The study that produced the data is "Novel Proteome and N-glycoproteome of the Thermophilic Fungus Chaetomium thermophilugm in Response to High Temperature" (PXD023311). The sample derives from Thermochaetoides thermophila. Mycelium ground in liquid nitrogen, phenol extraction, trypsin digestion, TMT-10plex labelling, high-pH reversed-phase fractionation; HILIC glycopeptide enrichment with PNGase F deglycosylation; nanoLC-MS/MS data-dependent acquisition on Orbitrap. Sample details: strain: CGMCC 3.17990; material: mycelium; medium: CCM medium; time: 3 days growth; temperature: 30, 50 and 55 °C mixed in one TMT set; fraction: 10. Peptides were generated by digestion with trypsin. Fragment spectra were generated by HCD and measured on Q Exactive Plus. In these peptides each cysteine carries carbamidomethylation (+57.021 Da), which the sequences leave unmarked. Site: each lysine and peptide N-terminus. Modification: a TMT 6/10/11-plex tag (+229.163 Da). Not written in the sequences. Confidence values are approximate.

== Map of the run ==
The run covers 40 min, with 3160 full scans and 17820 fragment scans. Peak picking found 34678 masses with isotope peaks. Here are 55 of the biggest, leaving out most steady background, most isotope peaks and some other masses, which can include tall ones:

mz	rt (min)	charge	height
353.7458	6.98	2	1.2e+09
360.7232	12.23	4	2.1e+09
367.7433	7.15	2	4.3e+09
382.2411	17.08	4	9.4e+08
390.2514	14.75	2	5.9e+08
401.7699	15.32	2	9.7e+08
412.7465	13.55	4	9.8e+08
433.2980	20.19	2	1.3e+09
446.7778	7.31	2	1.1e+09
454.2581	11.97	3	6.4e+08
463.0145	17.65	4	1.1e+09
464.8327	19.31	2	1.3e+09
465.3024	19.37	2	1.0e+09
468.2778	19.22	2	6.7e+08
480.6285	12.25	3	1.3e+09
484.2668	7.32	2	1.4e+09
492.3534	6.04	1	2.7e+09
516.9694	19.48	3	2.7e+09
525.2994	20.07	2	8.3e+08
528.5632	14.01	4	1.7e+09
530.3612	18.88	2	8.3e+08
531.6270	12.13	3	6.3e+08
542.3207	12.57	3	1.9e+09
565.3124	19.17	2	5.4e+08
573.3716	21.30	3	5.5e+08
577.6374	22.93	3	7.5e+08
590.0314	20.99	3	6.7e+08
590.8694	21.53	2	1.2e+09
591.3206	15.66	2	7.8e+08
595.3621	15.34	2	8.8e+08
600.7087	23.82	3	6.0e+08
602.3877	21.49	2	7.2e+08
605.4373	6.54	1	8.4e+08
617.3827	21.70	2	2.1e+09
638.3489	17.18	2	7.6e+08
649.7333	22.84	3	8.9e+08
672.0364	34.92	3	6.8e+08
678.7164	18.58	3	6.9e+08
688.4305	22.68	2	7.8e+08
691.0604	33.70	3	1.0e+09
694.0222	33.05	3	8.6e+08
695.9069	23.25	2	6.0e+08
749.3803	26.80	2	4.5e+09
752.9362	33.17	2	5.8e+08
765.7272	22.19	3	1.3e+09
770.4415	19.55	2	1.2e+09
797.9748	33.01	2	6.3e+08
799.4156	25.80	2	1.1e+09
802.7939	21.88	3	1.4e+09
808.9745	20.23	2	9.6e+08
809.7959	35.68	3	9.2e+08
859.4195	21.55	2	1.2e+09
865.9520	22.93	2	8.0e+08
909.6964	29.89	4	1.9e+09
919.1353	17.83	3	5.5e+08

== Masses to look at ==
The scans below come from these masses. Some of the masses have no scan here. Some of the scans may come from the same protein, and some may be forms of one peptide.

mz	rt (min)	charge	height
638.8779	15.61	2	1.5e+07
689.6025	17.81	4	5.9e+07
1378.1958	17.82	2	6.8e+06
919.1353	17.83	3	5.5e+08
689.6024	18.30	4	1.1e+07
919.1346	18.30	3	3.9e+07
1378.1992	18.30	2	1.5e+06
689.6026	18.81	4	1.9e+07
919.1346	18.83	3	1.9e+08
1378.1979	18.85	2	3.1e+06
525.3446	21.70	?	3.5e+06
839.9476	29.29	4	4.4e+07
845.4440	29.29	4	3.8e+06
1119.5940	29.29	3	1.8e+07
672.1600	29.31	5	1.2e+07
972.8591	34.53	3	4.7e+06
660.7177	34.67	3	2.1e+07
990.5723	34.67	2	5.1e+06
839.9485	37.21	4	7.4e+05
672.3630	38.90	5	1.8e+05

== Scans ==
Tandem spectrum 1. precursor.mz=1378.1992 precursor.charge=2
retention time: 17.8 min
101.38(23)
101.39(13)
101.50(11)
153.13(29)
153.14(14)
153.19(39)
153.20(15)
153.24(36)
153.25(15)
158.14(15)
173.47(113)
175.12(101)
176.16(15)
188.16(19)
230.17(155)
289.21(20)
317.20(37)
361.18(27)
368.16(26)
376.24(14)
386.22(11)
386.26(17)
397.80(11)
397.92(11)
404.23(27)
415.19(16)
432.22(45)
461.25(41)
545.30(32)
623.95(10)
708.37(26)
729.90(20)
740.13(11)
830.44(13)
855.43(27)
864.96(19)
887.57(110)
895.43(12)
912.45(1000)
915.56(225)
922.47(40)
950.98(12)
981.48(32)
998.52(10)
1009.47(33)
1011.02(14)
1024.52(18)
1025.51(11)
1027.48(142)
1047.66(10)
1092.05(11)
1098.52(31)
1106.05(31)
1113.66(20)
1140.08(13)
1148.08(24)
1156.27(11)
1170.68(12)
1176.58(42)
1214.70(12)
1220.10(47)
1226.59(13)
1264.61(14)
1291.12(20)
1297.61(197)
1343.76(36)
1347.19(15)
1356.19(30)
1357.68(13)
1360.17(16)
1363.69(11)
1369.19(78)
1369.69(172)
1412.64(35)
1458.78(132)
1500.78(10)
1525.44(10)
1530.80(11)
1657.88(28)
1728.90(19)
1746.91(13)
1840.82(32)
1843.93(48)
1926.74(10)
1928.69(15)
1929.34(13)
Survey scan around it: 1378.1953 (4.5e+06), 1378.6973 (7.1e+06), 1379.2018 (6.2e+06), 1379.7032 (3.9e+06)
Matches:
- SSGPKPTTEDAQAN(deam)GFYIAGER: almost certain, 99%
Source protein: Profilin (CTHT_0032700, G0S593, Chaetomium thermophilum)
Fragment ions: 175.12 = y1 | 230.17 = whole tag | 289.21 = a1 | 317.20 = b1 | 361.18 = y3 | 368.16 = int. GFY | 376.24 = a2 | 386.22 = b2-H2O | 404.23 = b2 | 415.19 = y4-NH3 | 432.22 = y4 | 461.25 = b3 | 545.30 = y5 | 708.37 = y6 | 855.43 = y7 | 864.96 = b13++ | 887.57 = a5 | 895.43 = y8-NH3 | 912.45 = y8 | 915.56 = b5 | 922.47 = b14++ | 950.98 = b15++ | 1009.47 = y9-H2O | 1024.52 = b16++ | 1027.48 = y9 | 1098.52 = y10 | 1106.05 = b17++ | 1113.66 = b7 | 1148.08 = y19++ | 1176.58 = y20++ | 1220.10 = y21++ | 1226.59 = y11 | 1297.61 = y12 | 1343.76 = b9 | 1369.19 = precursor-H2O++ | 1369.69 = precursor-NH3++ | 1412.64 = y13 | 1458.78 = b10 | 1657.88 = b12 | 1728.90 = b13 | 1840.82 = y17 | 1843.93 = b14

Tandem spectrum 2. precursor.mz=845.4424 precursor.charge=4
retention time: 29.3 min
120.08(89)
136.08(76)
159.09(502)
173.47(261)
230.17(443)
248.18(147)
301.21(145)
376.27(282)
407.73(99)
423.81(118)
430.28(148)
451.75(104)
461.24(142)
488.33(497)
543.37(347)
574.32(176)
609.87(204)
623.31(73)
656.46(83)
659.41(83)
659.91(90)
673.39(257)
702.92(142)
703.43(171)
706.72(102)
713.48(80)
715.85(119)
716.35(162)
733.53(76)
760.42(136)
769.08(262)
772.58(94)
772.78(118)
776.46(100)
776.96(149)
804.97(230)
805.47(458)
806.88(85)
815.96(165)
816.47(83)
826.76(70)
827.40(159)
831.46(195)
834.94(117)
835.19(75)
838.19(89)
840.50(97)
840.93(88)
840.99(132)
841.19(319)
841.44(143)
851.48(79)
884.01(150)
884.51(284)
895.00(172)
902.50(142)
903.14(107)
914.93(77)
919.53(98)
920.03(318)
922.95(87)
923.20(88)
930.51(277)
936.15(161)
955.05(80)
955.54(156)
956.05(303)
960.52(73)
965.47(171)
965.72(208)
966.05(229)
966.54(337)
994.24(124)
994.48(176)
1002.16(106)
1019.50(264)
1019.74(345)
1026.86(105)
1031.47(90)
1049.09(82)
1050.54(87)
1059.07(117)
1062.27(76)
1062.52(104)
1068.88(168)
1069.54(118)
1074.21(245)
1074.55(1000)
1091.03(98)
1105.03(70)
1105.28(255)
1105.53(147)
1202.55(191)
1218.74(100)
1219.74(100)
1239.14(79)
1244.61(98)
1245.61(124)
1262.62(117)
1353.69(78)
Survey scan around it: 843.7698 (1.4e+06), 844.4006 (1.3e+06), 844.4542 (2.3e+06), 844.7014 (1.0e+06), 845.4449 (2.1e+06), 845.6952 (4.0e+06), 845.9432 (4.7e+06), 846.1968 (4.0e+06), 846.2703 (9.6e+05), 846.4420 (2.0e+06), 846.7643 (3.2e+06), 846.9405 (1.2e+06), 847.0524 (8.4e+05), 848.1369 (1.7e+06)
Matches: none found

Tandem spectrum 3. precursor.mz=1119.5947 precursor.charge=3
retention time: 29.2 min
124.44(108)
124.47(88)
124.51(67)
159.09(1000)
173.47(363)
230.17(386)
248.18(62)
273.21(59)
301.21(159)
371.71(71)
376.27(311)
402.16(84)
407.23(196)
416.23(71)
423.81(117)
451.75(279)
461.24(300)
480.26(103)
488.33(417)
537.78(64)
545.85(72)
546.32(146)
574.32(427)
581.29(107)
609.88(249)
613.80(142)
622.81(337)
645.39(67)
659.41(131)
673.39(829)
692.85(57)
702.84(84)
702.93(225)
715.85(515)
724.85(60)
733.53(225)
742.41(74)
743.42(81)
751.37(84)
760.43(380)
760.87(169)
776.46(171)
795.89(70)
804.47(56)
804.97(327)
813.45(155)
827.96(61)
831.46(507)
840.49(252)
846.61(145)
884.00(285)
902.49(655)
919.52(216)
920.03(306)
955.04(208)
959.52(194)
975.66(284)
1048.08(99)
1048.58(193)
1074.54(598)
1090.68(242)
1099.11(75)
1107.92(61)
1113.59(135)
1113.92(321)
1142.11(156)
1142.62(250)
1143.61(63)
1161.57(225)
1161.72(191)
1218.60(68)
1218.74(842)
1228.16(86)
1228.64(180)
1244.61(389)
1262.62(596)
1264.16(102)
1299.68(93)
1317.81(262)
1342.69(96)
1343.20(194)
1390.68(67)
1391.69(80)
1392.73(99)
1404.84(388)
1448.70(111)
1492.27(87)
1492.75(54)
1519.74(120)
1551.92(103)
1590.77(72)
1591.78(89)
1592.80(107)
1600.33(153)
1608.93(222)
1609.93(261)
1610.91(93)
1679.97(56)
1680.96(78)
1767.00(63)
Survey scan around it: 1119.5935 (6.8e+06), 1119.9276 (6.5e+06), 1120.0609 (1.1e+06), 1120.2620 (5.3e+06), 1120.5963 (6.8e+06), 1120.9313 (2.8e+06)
Matches:
- ACIVSAAGDSTWAASAGFSVGADELKK: almost certain, 99%
Source protein: Profilin (CTHT_0032700, G0S593, Chaetomium thermophilum)
Fragment ions: 159.09 = imm W | 230.17 = whole tag | 273.21 = a1 | 301.21 = b1 | 376.27 = y1 | 423.81 = y3++ | 461.24 = b2 | 488.33 = y4++ | 545.85 = y5++ | 546.32 = a3 | 574.32 = b3 | 609.88 = y7++ | 645.39 = a4 | 659.41 = y8++ | 673.39 = b4 | 702.93 = y9++ | 733.53 = y2 | 742.41 = b5-H2O | 776.46 = y10++ | 804.97 = y11++ | 813.45 = b6-H2O | 831.46 = b6 | 840.49 = y12++ | 846.61 = y3 | 884.00 = y13++ | 902.49 = b7 | 919.52 = y14++ | 920.03 = y14++ M+1 | 955.04 = y15++ | 959.52 = b8 | 975.66 = y4 | 1048.08 = y16++ | 1048.58 = y16++ M+1 | 1074.54 = b9 | 1090.68 = y5 | 1113.59 = precursor-H2O+++ | 1113.92 = precursor-NH3+++ | 1142.11 = y18++ | 1142.62 = y18++ M+1 | 1161.57 = b10 | 1161.72 = y6 | 1218.74 = y7 | 1244.61 = b11-H2O | 1262.62 = b11 | 1317.81 = y8 | 1342.69 = y23++ | 1343.20 = y23++ M+1 | 1404.84 = y9 | 1448.70 = b12 | 1519.74 = b13 | 1551.92 = y10 | 1590.77 = b14 | 1591.78 = b14 M+1 | 1608.93 = y11 | 1609.93 = y11 M+1 | 1679.97 = y12 | 1680.96 = y12 M+1 | 1767.00 = y13

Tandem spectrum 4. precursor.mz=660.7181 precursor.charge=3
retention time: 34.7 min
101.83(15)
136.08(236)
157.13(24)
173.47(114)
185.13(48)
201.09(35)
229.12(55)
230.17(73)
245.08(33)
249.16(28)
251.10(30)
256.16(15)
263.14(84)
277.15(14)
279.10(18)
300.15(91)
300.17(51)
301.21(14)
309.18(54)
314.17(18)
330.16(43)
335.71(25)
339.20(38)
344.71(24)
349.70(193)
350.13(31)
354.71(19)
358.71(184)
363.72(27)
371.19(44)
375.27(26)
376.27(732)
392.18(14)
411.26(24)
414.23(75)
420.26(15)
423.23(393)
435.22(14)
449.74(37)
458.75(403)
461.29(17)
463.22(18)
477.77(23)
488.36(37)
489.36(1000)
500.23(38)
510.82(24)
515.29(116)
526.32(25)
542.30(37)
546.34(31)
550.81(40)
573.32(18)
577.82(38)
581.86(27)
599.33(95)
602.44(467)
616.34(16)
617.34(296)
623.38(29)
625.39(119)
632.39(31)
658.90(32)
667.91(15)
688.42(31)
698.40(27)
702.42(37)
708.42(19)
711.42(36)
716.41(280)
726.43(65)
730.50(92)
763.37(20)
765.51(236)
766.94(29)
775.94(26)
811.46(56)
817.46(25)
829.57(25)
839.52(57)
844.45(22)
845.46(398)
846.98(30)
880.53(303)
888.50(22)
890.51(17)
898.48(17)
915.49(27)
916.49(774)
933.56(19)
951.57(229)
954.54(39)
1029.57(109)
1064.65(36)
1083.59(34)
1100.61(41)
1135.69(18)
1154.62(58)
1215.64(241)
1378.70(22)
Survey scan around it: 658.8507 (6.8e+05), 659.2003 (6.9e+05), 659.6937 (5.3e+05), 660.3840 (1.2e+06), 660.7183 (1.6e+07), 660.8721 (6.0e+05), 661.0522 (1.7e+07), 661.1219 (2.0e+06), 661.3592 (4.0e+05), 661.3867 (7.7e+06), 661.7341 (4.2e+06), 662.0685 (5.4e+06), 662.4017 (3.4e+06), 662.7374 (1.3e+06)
Matches:
- ASQTVEALADYLIK: almost certain, 99%
Source protein: Profilin (CTHT_0032700, G0S593, Chaetomium thermophilum)
Fragment ions: 136.08 = imm Y | 157.13 = int. AL-CO | 185.13 = int. AL | 201.09 = int. EA | 229.12 = int. VE | 230.17 = whole tag | 249.16 = int. YL-CO | 251.10 = int. DY-CO | 256.16 = int. ALA | 277.15 = int. YL | 279.10 = int. DY | 300.15 = int. VEA | 301.21 = b1 | 314.17 = int. EAL | 330.16 = int. TVE | 350.13 = int. ADY | 371.19 = int. ALAD | 376.27 = y1 | 392.18 = int. DYL | 463.22 = int. LADY | 489.36 = y2 | 599.33 = b4-H2O | 602.44 = y3 | 617.34 = b4 | 688.42 = a5 | 698.40 = b5-H2O | 716.41 = b5 | 765.51 = y4 | 817.46 = a6 | 845.46 = b6 | 880.53 = y5 | 888.50 = a7 | 898.48 = b7-H2O | 916.49 = b7 | 933.56 = y6-H2O | 951.57 = y6 | 1029.57 = b8 | 1064.65 = y7 | 1083.59 = b9-NH3 | 1100.61 = b9 | 1135.69 = y8 | 1215.64 = b10 | 1378.70 = b11

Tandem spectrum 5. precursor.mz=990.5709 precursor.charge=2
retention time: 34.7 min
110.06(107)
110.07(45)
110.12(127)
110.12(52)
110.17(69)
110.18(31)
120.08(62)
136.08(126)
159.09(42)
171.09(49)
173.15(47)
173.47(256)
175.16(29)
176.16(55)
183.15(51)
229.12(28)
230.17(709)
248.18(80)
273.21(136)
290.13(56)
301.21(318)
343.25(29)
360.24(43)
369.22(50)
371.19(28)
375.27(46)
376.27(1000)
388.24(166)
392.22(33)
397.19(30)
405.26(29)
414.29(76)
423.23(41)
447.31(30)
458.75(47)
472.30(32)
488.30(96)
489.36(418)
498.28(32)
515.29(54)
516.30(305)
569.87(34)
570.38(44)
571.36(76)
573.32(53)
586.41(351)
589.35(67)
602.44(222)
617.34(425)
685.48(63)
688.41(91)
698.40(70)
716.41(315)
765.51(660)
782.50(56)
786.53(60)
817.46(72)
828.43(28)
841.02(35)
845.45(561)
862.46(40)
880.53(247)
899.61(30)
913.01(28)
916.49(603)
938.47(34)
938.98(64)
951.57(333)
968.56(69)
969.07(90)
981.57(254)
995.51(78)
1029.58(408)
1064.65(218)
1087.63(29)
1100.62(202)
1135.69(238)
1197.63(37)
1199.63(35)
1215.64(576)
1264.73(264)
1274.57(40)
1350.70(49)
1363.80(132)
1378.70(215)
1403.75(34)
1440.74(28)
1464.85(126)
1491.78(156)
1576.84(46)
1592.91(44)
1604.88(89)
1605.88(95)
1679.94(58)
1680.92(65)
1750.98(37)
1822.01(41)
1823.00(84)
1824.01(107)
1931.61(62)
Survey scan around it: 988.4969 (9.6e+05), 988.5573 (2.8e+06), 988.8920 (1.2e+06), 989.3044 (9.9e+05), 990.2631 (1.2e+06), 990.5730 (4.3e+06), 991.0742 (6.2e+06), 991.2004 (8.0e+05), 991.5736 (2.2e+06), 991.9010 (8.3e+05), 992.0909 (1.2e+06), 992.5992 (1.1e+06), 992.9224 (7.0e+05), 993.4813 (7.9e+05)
Same neutral mass as scan 4, in a different charge state and at about the same time. The peaks in common include that scan's y1, y2, y3, y4, y5, y6, y7 and y8.
Matches:
- ASQTVEALADYLIK: almost certain, 99%
Source protein: Profilin (CTHT_0032700, G0S593, Chaetomium thermophilum)
Fragment ions: 136.08 = imm Y | 229.12 = int. VE | 230.17 = whole tag | 273.21 = a1 | 301.21 = b1 | 360.24 = a2 | 371.19 = int. ALAD | 376.27 = y1 | 388.24 = b2 | 488.30 = a3 | 489.36 = y2 | 498.28 = b3-H2O | 516.30 = b3 | 589.35 = a4 | 602.44 = y3 | 617.34 = b4 | 688.41 = a5 | 698.40 = b5-H2O | 716.41 = b5 | 765.51 = y4 | 817.46 = a6 | 828.43 = b6-NH3 | 845.45 = b6 | 880.53 = y5 | 916.49 = b7 | 951.57 = y6 | 981.57 = precursor-H2O++ | 1029.58 = b8 | 1064.65 = y7 | 1100.62 = b9 | 1135.69 = y8 | 1197.63 = b10-H2O | 1215.64 = b10 | 1264.73 = y9 | 1350.70 = a11 | 1363.80 = y10 | 1378.70 = b11 | 1464.85 = y11 | 1491.78 = b12 | 1592.91 = y12 | 1604.88 = b13 | 1605.88 = b13 M+1 | 1679.94 = y13

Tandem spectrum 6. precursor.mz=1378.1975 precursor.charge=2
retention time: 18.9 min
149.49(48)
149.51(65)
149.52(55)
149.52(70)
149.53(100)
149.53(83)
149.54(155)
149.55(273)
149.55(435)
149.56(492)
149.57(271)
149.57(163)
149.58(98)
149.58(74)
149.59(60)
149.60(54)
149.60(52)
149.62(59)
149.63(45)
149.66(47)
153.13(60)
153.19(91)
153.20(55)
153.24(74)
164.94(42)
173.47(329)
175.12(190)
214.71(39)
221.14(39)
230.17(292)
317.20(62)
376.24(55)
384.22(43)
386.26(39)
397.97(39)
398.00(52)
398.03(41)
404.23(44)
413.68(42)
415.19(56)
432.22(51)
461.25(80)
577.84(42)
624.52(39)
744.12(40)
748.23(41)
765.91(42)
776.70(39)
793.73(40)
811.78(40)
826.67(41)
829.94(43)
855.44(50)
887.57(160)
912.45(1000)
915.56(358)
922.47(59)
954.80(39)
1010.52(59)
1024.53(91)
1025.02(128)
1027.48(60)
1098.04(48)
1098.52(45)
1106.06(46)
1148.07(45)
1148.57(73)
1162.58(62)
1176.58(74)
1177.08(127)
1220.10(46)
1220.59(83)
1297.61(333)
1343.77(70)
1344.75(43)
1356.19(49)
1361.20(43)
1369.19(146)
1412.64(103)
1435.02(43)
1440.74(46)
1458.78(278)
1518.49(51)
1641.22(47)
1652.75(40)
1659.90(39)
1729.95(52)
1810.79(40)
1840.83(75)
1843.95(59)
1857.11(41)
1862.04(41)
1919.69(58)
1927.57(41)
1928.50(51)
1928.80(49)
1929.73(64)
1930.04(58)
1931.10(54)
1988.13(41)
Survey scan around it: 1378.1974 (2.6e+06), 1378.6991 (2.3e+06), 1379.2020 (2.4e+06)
The same precursor as scan 1. Shared peaks include scan 1's y9, y10, y12, y13, y17, y19++, y20++ and y21++.
Matches:
- SSGPKPTTEDAQAN(deam)GFYIAGER: almost certain, 99%
Source protein: Profilin (CTHT_0032700, G0S593, Chaetomium thermophilum)
Fragment ions: 175.12 = y1 | 230.17 = whole tag | 317.20 = b1 | 376.24 = a2 | 404.23 = b2 | 415.19 = y4-NH3 | 432.22 = y4 | 461.25 = b3 | 855.44 = y7 | 887.57 = a5 | 912.45 = y8 | 915.56 = b5 | 922.47 = b14++ | 1024.53 = b16++ | 1027.48 = y9 | 1098.52 = y10 | 1106.06 = b17++ | 1148.07 = y19++ | 1148.57 = y19++ M+1 | 1162.58 = b18++ | 1176.58 = y20++ | 1177.08 = y20++ M+1 | 1220.10 = y21++ | 1297.61 = y12 | 1343.77 = b9 | 1369.19 = precursor-H2O++ | 1412.64 = y13 | 1458.78 = b10 | 1840.83 = y17 | 1843.95 = b14

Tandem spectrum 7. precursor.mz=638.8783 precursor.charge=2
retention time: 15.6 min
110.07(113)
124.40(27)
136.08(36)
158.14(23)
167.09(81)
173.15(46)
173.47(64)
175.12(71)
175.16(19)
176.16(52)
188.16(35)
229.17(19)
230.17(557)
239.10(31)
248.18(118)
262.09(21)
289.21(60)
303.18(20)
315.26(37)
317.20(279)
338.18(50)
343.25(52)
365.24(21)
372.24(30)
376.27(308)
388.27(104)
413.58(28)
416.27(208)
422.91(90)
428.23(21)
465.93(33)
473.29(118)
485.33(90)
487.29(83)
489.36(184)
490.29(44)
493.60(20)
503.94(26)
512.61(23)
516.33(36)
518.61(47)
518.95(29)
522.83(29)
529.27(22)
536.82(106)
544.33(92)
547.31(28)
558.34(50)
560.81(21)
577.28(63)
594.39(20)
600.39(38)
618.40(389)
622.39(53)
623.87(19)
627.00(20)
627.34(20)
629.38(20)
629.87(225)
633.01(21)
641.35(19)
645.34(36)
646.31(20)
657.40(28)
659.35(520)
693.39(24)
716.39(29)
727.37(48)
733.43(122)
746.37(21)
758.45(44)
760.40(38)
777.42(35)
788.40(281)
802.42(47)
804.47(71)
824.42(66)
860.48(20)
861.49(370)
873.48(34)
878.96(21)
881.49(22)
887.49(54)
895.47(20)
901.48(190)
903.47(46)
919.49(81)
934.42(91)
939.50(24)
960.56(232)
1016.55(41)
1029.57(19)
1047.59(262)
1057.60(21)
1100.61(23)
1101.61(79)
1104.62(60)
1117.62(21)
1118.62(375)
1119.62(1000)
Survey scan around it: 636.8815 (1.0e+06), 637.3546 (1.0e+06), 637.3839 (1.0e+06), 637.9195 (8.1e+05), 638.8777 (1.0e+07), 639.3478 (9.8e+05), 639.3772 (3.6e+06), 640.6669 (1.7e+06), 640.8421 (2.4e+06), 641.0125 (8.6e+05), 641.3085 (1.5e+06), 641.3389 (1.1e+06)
Matches:
- SVGADELK: almost certain, 99%
Source protein: Profilin (CTHT_0032700, G0S593, Chaetomium thermophilum)
Fragment ions: 230.17 = whole tag | 289.21 = a1 | 317.20 = b1 | 376.27 = y1 | 388.27 = a2 | 416.27 = b2 | 473.29 = b3 | 489.36 = y2 | 516.33 = a4 | 544.33 = b4 | 600.39 = y3-H2O | 618.40 = y3 | 629.87 = precursor-H2O++ | 641.35 = b5-H2O | 659.35 = b5 | 733.43 = y4 | 760.40 = a6 | 788.40 = b6 | 804.47 = y5 | 861.49 = y6 | 901.48 = b7 | 960.56 = y7

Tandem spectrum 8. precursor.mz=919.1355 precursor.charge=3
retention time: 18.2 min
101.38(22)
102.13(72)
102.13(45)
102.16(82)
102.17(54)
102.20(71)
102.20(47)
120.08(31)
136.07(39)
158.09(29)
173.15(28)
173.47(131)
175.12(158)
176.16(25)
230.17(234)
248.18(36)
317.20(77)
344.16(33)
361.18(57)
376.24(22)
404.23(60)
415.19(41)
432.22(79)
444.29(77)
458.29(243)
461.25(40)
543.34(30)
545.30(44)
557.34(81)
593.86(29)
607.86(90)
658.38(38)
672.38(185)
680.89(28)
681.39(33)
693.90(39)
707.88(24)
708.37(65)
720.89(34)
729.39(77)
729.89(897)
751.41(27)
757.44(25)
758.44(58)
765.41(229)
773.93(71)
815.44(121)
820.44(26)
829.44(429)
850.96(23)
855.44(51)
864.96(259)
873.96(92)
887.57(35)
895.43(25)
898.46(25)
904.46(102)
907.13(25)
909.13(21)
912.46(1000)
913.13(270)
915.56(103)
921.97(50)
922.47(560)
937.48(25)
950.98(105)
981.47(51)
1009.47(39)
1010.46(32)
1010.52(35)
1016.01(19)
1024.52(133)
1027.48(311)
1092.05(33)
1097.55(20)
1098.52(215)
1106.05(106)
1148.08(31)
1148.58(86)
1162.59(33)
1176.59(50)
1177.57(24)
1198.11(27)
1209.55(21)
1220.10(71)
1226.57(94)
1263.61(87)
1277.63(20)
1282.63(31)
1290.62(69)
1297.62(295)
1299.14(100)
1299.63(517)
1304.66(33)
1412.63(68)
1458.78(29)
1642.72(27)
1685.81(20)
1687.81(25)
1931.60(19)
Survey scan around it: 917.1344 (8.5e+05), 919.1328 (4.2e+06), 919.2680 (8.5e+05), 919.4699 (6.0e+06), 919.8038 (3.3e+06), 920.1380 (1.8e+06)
Same neutral mass as scan 1, in a different charge state and at about the same time. Shared peaks include that scan's y9, y10, y11, y12, y13, y19++, y20++ and y21++.
Matches:
- SSGPKPTTEDAQAN(deam)GFYIAGER: almost certain, 99%
Source protein: Profilin (CTHT_0032700, G0S593, Chaetomium thermophilum)
Fragment ions: 120.08 = imm F | 136.07 = imm Y | 158.09 = y1-NH3 | 175.12 = y1 | 230.17 = whole tag | 317.20 = b1 | 344.16 = y3-NH3 | 361.18 = y3 | 376.24 = a2 | 404.23 = b2 | 415.19 = y4-NH3 | 432.22 = y4 | 458.29 = b5++ | 461.25 = b3 | 545.30 = y5 | 557.34 = b7++ | 607.86 = b8++ | 672.38 = b9++ | 708.37 = y6 | 720.89 = b10-H2O++ | 729.89 = b10++ | 765.41 = b11++ | 820.44 = b12-H2O++ | 829.44 = b12++ | 855.44 = y7 | 864.96 = b13++ | 887.57 = a5 | 895.43 = y8-NH3 | 912.46 = y8 | 913.13 = precursor-H2O+++ | 915.56 = b5 | 922.47 = b14++ | 950.98 = b15++ | 1009.47 = y9-H2O | 1010.46 = y9-NH3 | 1016.01 = b16-NH3++ | 1024.52 = b16++ | 1027.48 = y9 | 1098.52 = y10 | 1106.05 = b17++ | 1148.08 = y19++ | 1162.59 = b18++ | 1176.59 = y20++ | 1198.11 = b19++ | 1209.55 = y11-NH3 | 1220.10 = y21++ | 1226.57 = y11 | 1282.63 = b21-NH3++ | 1297.62 = y12 | 1412.63 = y13 | 1458.78 = b10 | 1642.72 = y15

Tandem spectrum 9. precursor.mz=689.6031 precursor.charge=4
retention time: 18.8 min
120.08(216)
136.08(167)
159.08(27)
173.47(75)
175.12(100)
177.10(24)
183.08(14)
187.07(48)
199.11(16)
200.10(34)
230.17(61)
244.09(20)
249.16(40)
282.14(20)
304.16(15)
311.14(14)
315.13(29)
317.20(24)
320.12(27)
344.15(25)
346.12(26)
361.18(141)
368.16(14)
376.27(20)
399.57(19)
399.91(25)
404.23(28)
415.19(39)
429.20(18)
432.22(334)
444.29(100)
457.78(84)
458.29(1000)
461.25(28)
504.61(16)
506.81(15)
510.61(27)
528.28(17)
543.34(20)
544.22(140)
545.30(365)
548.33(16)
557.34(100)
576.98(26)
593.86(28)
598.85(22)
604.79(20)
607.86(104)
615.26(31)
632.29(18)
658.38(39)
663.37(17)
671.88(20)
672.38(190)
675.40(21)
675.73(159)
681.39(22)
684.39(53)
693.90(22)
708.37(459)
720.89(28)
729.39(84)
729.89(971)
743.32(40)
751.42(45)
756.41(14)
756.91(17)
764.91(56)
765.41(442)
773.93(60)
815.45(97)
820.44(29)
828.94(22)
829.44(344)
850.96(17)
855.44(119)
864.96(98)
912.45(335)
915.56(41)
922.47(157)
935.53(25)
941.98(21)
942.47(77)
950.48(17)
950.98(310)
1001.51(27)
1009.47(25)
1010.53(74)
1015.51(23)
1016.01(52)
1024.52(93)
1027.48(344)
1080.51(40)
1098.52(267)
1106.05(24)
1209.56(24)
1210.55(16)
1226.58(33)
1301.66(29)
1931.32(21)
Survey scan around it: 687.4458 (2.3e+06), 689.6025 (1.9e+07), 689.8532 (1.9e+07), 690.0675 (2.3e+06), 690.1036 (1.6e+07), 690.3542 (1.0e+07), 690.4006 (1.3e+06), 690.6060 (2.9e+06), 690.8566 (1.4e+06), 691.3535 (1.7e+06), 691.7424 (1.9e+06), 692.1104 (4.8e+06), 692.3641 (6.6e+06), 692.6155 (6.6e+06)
The same neutral mass as scan 1, at another charge. The peaks in common include scan 1's y4, y5, y6, y7, y8, y9, y10 and y11.
Matches:
- SSGPKPTTEDAQAN(deam)GFYIAGER: almost certain, 99%
Source protein: Profilin (CTHT_0032700, G0S593, Chaetomium thermophilum)
Fragment ions: 120.08 = imm F | 136.08 = imm Y | 159.08 = int. DA-CO | 175.12 = y1 | 187.07 = int. DA | 199.11 = int. PT | 200.10 = int. AQ | 230.17 = whole tag | 244.09 = int. AN(deam)G | 304.16 = y2 | 311.14 = int. FY | 315.13 = int. DAQ | 317.20 = b1 | 320.12 = int. N(deam)GF | 344.15 = y3-NH3 | 346.12 = int. TED | 361.18 = y3 | 368.16 = int. GFY | 404.23 = b2 | 415.19 = y4-NH3 | 429.20 = int. PTTE | 432.22 = y4 | 458.29 = b5++ | 461.25 = b3 | 506.81 = b6++ | 528.28 = y5-NH3 | 544.22 = int. PTTED | 545.30 = y5 | 548.33 = b7-H2O++ | 557.34 = b7++ | 598.85 = b8-H2O++ | 604.79 = y11-H2O++ | 607.86 = b8++ | 615.26 = int. PTTEDA | 663.37 = b9-H2O++ | 672.38 = b9++ | 708.37 = y6 | 720.89 = b10-H2O++ | 729.89 = b10++ | 756.41 = b11-H2O++ | 756.91 = b11-H2O++ M+1 | 765.41 = b11++ | 820.44 = b12-H2O++ | 829.44 = b12++ | 855.44 = y7 | 864.96 = b13++ | 912.45 = y8 | 915.56 = b5 | 922.47 = b14++ | 941.98 = b15-H2O++ | 942.47 = b15-NH3++ | 950.98 = b15++ | 1009.47 = y9-H2O | 1015.51 = b16-H2O++ | 1016.01 = b16-NH3++ | 1024.52 = b16++ | 1027.48 = y9 | 1080.51 = y10-H2O | 1098.52 = y10 | 1106.05 = b17++ | 1226.58 = y11

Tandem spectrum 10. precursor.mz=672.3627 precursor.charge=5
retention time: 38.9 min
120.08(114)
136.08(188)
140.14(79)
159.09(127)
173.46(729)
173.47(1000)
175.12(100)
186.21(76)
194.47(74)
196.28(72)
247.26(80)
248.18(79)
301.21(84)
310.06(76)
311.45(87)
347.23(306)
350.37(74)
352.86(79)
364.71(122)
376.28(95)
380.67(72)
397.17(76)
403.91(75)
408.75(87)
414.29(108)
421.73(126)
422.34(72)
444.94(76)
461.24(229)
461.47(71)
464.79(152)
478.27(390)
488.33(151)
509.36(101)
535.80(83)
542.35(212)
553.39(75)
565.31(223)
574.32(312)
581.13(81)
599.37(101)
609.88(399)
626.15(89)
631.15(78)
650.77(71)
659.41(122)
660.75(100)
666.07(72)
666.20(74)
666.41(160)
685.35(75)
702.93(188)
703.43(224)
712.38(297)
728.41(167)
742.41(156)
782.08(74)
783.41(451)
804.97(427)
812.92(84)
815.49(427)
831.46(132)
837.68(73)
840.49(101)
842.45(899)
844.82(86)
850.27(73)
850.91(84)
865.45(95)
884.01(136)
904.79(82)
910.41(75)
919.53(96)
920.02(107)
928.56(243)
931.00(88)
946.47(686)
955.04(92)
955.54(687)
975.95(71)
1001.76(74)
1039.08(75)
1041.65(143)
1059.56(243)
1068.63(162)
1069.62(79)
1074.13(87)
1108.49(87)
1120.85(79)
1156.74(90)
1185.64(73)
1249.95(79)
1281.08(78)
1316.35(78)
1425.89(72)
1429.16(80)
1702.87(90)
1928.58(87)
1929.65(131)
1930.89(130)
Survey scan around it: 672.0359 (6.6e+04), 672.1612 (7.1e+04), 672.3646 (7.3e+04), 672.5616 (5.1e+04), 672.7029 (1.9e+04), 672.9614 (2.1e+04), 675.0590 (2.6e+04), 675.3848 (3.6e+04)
Matches:
- ACIVSAAGDSTWAASAGFSVGADELKK isolated at M+1: almost certain, 99%
Source protein: Profilin (CTHT_0032700, G0S593, Chaetomium thermophilum)
Fragment ions: 120.08 = imm F | 159.09 = imm W | 301.21 = b1 | 376.28 = y1 | 461.24 = b2 | 488.33 = y4++ | 574.32 = b3 | 609.88 = y7++ | 659.41 = y8++ | 702.93 = y9++ | 703.43 = y9++ M+1 | 742.41 = b5-H2O | 804.97 = y11++ | 831.46 = b6 | 840.49 = y12++ | 884.01 = y13++ | 919.53 = y14++ | 955.04 = y15++ | 955.54 = y15++ M+1 | 1039.08 = y16-H2O++

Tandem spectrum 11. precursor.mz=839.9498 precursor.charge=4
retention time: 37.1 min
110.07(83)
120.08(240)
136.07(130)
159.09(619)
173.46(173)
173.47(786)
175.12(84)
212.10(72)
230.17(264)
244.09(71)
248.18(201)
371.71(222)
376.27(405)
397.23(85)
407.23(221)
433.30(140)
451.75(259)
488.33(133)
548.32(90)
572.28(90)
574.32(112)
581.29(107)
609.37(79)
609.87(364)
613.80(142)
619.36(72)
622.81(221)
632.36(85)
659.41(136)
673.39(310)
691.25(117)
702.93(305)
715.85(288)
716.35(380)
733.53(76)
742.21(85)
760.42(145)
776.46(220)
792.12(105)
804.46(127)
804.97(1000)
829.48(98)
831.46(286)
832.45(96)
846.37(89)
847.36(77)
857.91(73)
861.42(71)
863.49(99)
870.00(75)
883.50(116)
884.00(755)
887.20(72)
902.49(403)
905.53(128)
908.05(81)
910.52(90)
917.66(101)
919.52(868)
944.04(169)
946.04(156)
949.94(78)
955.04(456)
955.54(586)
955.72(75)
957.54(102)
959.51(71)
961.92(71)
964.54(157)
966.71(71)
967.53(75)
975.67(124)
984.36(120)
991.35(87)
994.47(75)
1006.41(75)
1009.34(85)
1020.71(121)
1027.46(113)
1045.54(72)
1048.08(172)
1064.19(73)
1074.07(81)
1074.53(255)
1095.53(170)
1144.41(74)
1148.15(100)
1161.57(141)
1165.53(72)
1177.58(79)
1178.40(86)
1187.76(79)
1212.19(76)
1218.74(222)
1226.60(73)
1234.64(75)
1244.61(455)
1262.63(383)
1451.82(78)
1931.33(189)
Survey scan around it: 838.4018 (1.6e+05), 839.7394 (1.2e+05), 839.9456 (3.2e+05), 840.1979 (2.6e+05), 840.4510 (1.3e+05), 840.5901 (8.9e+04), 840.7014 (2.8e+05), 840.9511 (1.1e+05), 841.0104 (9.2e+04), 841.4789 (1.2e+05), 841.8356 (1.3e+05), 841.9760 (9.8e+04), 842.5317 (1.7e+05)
Same neutral mass as scan 3, at another charge, but 8 min later. The peaks in common include scan 3's y8++, y9++, y10++, y11++, y13++, y14++, y15++ and y16++.
Matches:
- ACIVSAAGDSTWAASAGFSVGADELKK: almost certain, 99%
Source protein: Profilin (CTHT_0032700, G0S593, Chaetomium thermophilum)
Fragment ions: 120.08 = imm F | 159.09 = imm W | 230.17 = whole tag | 244.09 = int. AGD | 376.27 = y1 | 488.33 = y4++ | 574.32 = b3 | 609.87 = y7++ | 659.41 = y8++ | 673.39 = b4 | 702.93 = y9++ | 733.53 = y2 | 760.42 = b5 | 776.46 = y10++ | 804.97 = y11++ | 831.46 = b6 | 884.00 = y13++ | 902.49 = b7 | 910.52 = y14-H2O++ | 919.52 = y14++ | 946.04 = y15-H2O++ | 955.04 = y15++ | 955.54 = y15++ M+1 | 959.51 = b8 | 975.67 = y4 | 1048.08 = y16++ | 1161.57 = b10 | 1218.74 = y7 | 1244.61 = b11-H2O | 1262.63 = b11

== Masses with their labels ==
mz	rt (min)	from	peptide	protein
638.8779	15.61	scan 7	SVGADELK	Profilin (G0S593)
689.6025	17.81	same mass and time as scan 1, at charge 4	SSGPKPTTEDAQAN(deam)GFYIAGER	Profilin (G0S593)
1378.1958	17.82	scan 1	SSGPKPTTEDAQAN(deam)GFYIAGER	Profilin (G0S593)
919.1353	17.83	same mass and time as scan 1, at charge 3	SSGPKPTTEDAQAN(deam)GFYIAGER	Profilin (G0S593)
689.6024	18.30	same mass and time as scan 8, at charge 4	SSGPKPTTEDAQAN(deam)GFYIAGER	Profilin (G0S593)
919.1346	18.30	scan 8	SSGPKPTTEDAQAN(deam)GFYIAGER	Profilin (G0S593)
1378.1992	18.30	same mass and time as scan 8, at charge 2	SSGPKPTTEDAQAN(deam)GFYIAGER	Profilin (G0S593)
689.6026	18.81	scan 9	SSGPKPTTEDAQAN(deam)GFYIAGER	Profilin (G0S593)
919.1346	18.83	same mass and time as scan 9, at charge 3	SSGPKPTTEDAQAN(deam)GFYIAGER	Profilin (G0S593)
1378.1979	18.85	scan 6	SSGPKPTTEDAQAN(deam)GFYIAGER	Profilin (G0S593)
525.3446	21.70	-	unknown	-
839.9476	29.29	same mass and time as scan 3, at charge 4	ACIVSAAGDSTWAASAGFSVGADELKK	Profilin (G0S593)
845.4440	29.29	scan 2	unknown	-
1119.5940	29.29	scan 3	ACIVSAAGDSTWAASAGFSVGADELKK	Profilin (G0S593)
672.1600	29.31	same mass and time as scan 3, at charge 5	ACIVSAAGDSTWAASAGFSVGADELKK	Profilin (G0S593)
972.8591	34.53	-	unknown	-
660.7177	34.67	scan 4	ASQTVEALADYLIK	Profilin (G0S593)
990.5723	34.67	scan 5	ASQTVEALADYLIK	Profilin (G0S593)
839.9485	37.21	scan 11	ACIVSAAGDSTWAASAGFSVGADELKK	Profilin (G0S593)
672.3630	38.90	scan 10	ACIVSAAGDSTWAASAGFSVGADELKK isolated at M+1	Profilin (G0S593)

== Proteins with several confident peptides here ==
- Scans 1, 3, 4, 5, 6, 7, 8, 9, 10 and 11: 4 peptides of Profilin (CTHT_0032700, G0S593, Chaetomium thermophilum). These scans cover residues 20-46, 57-78 and 121-134 of its 137 residues.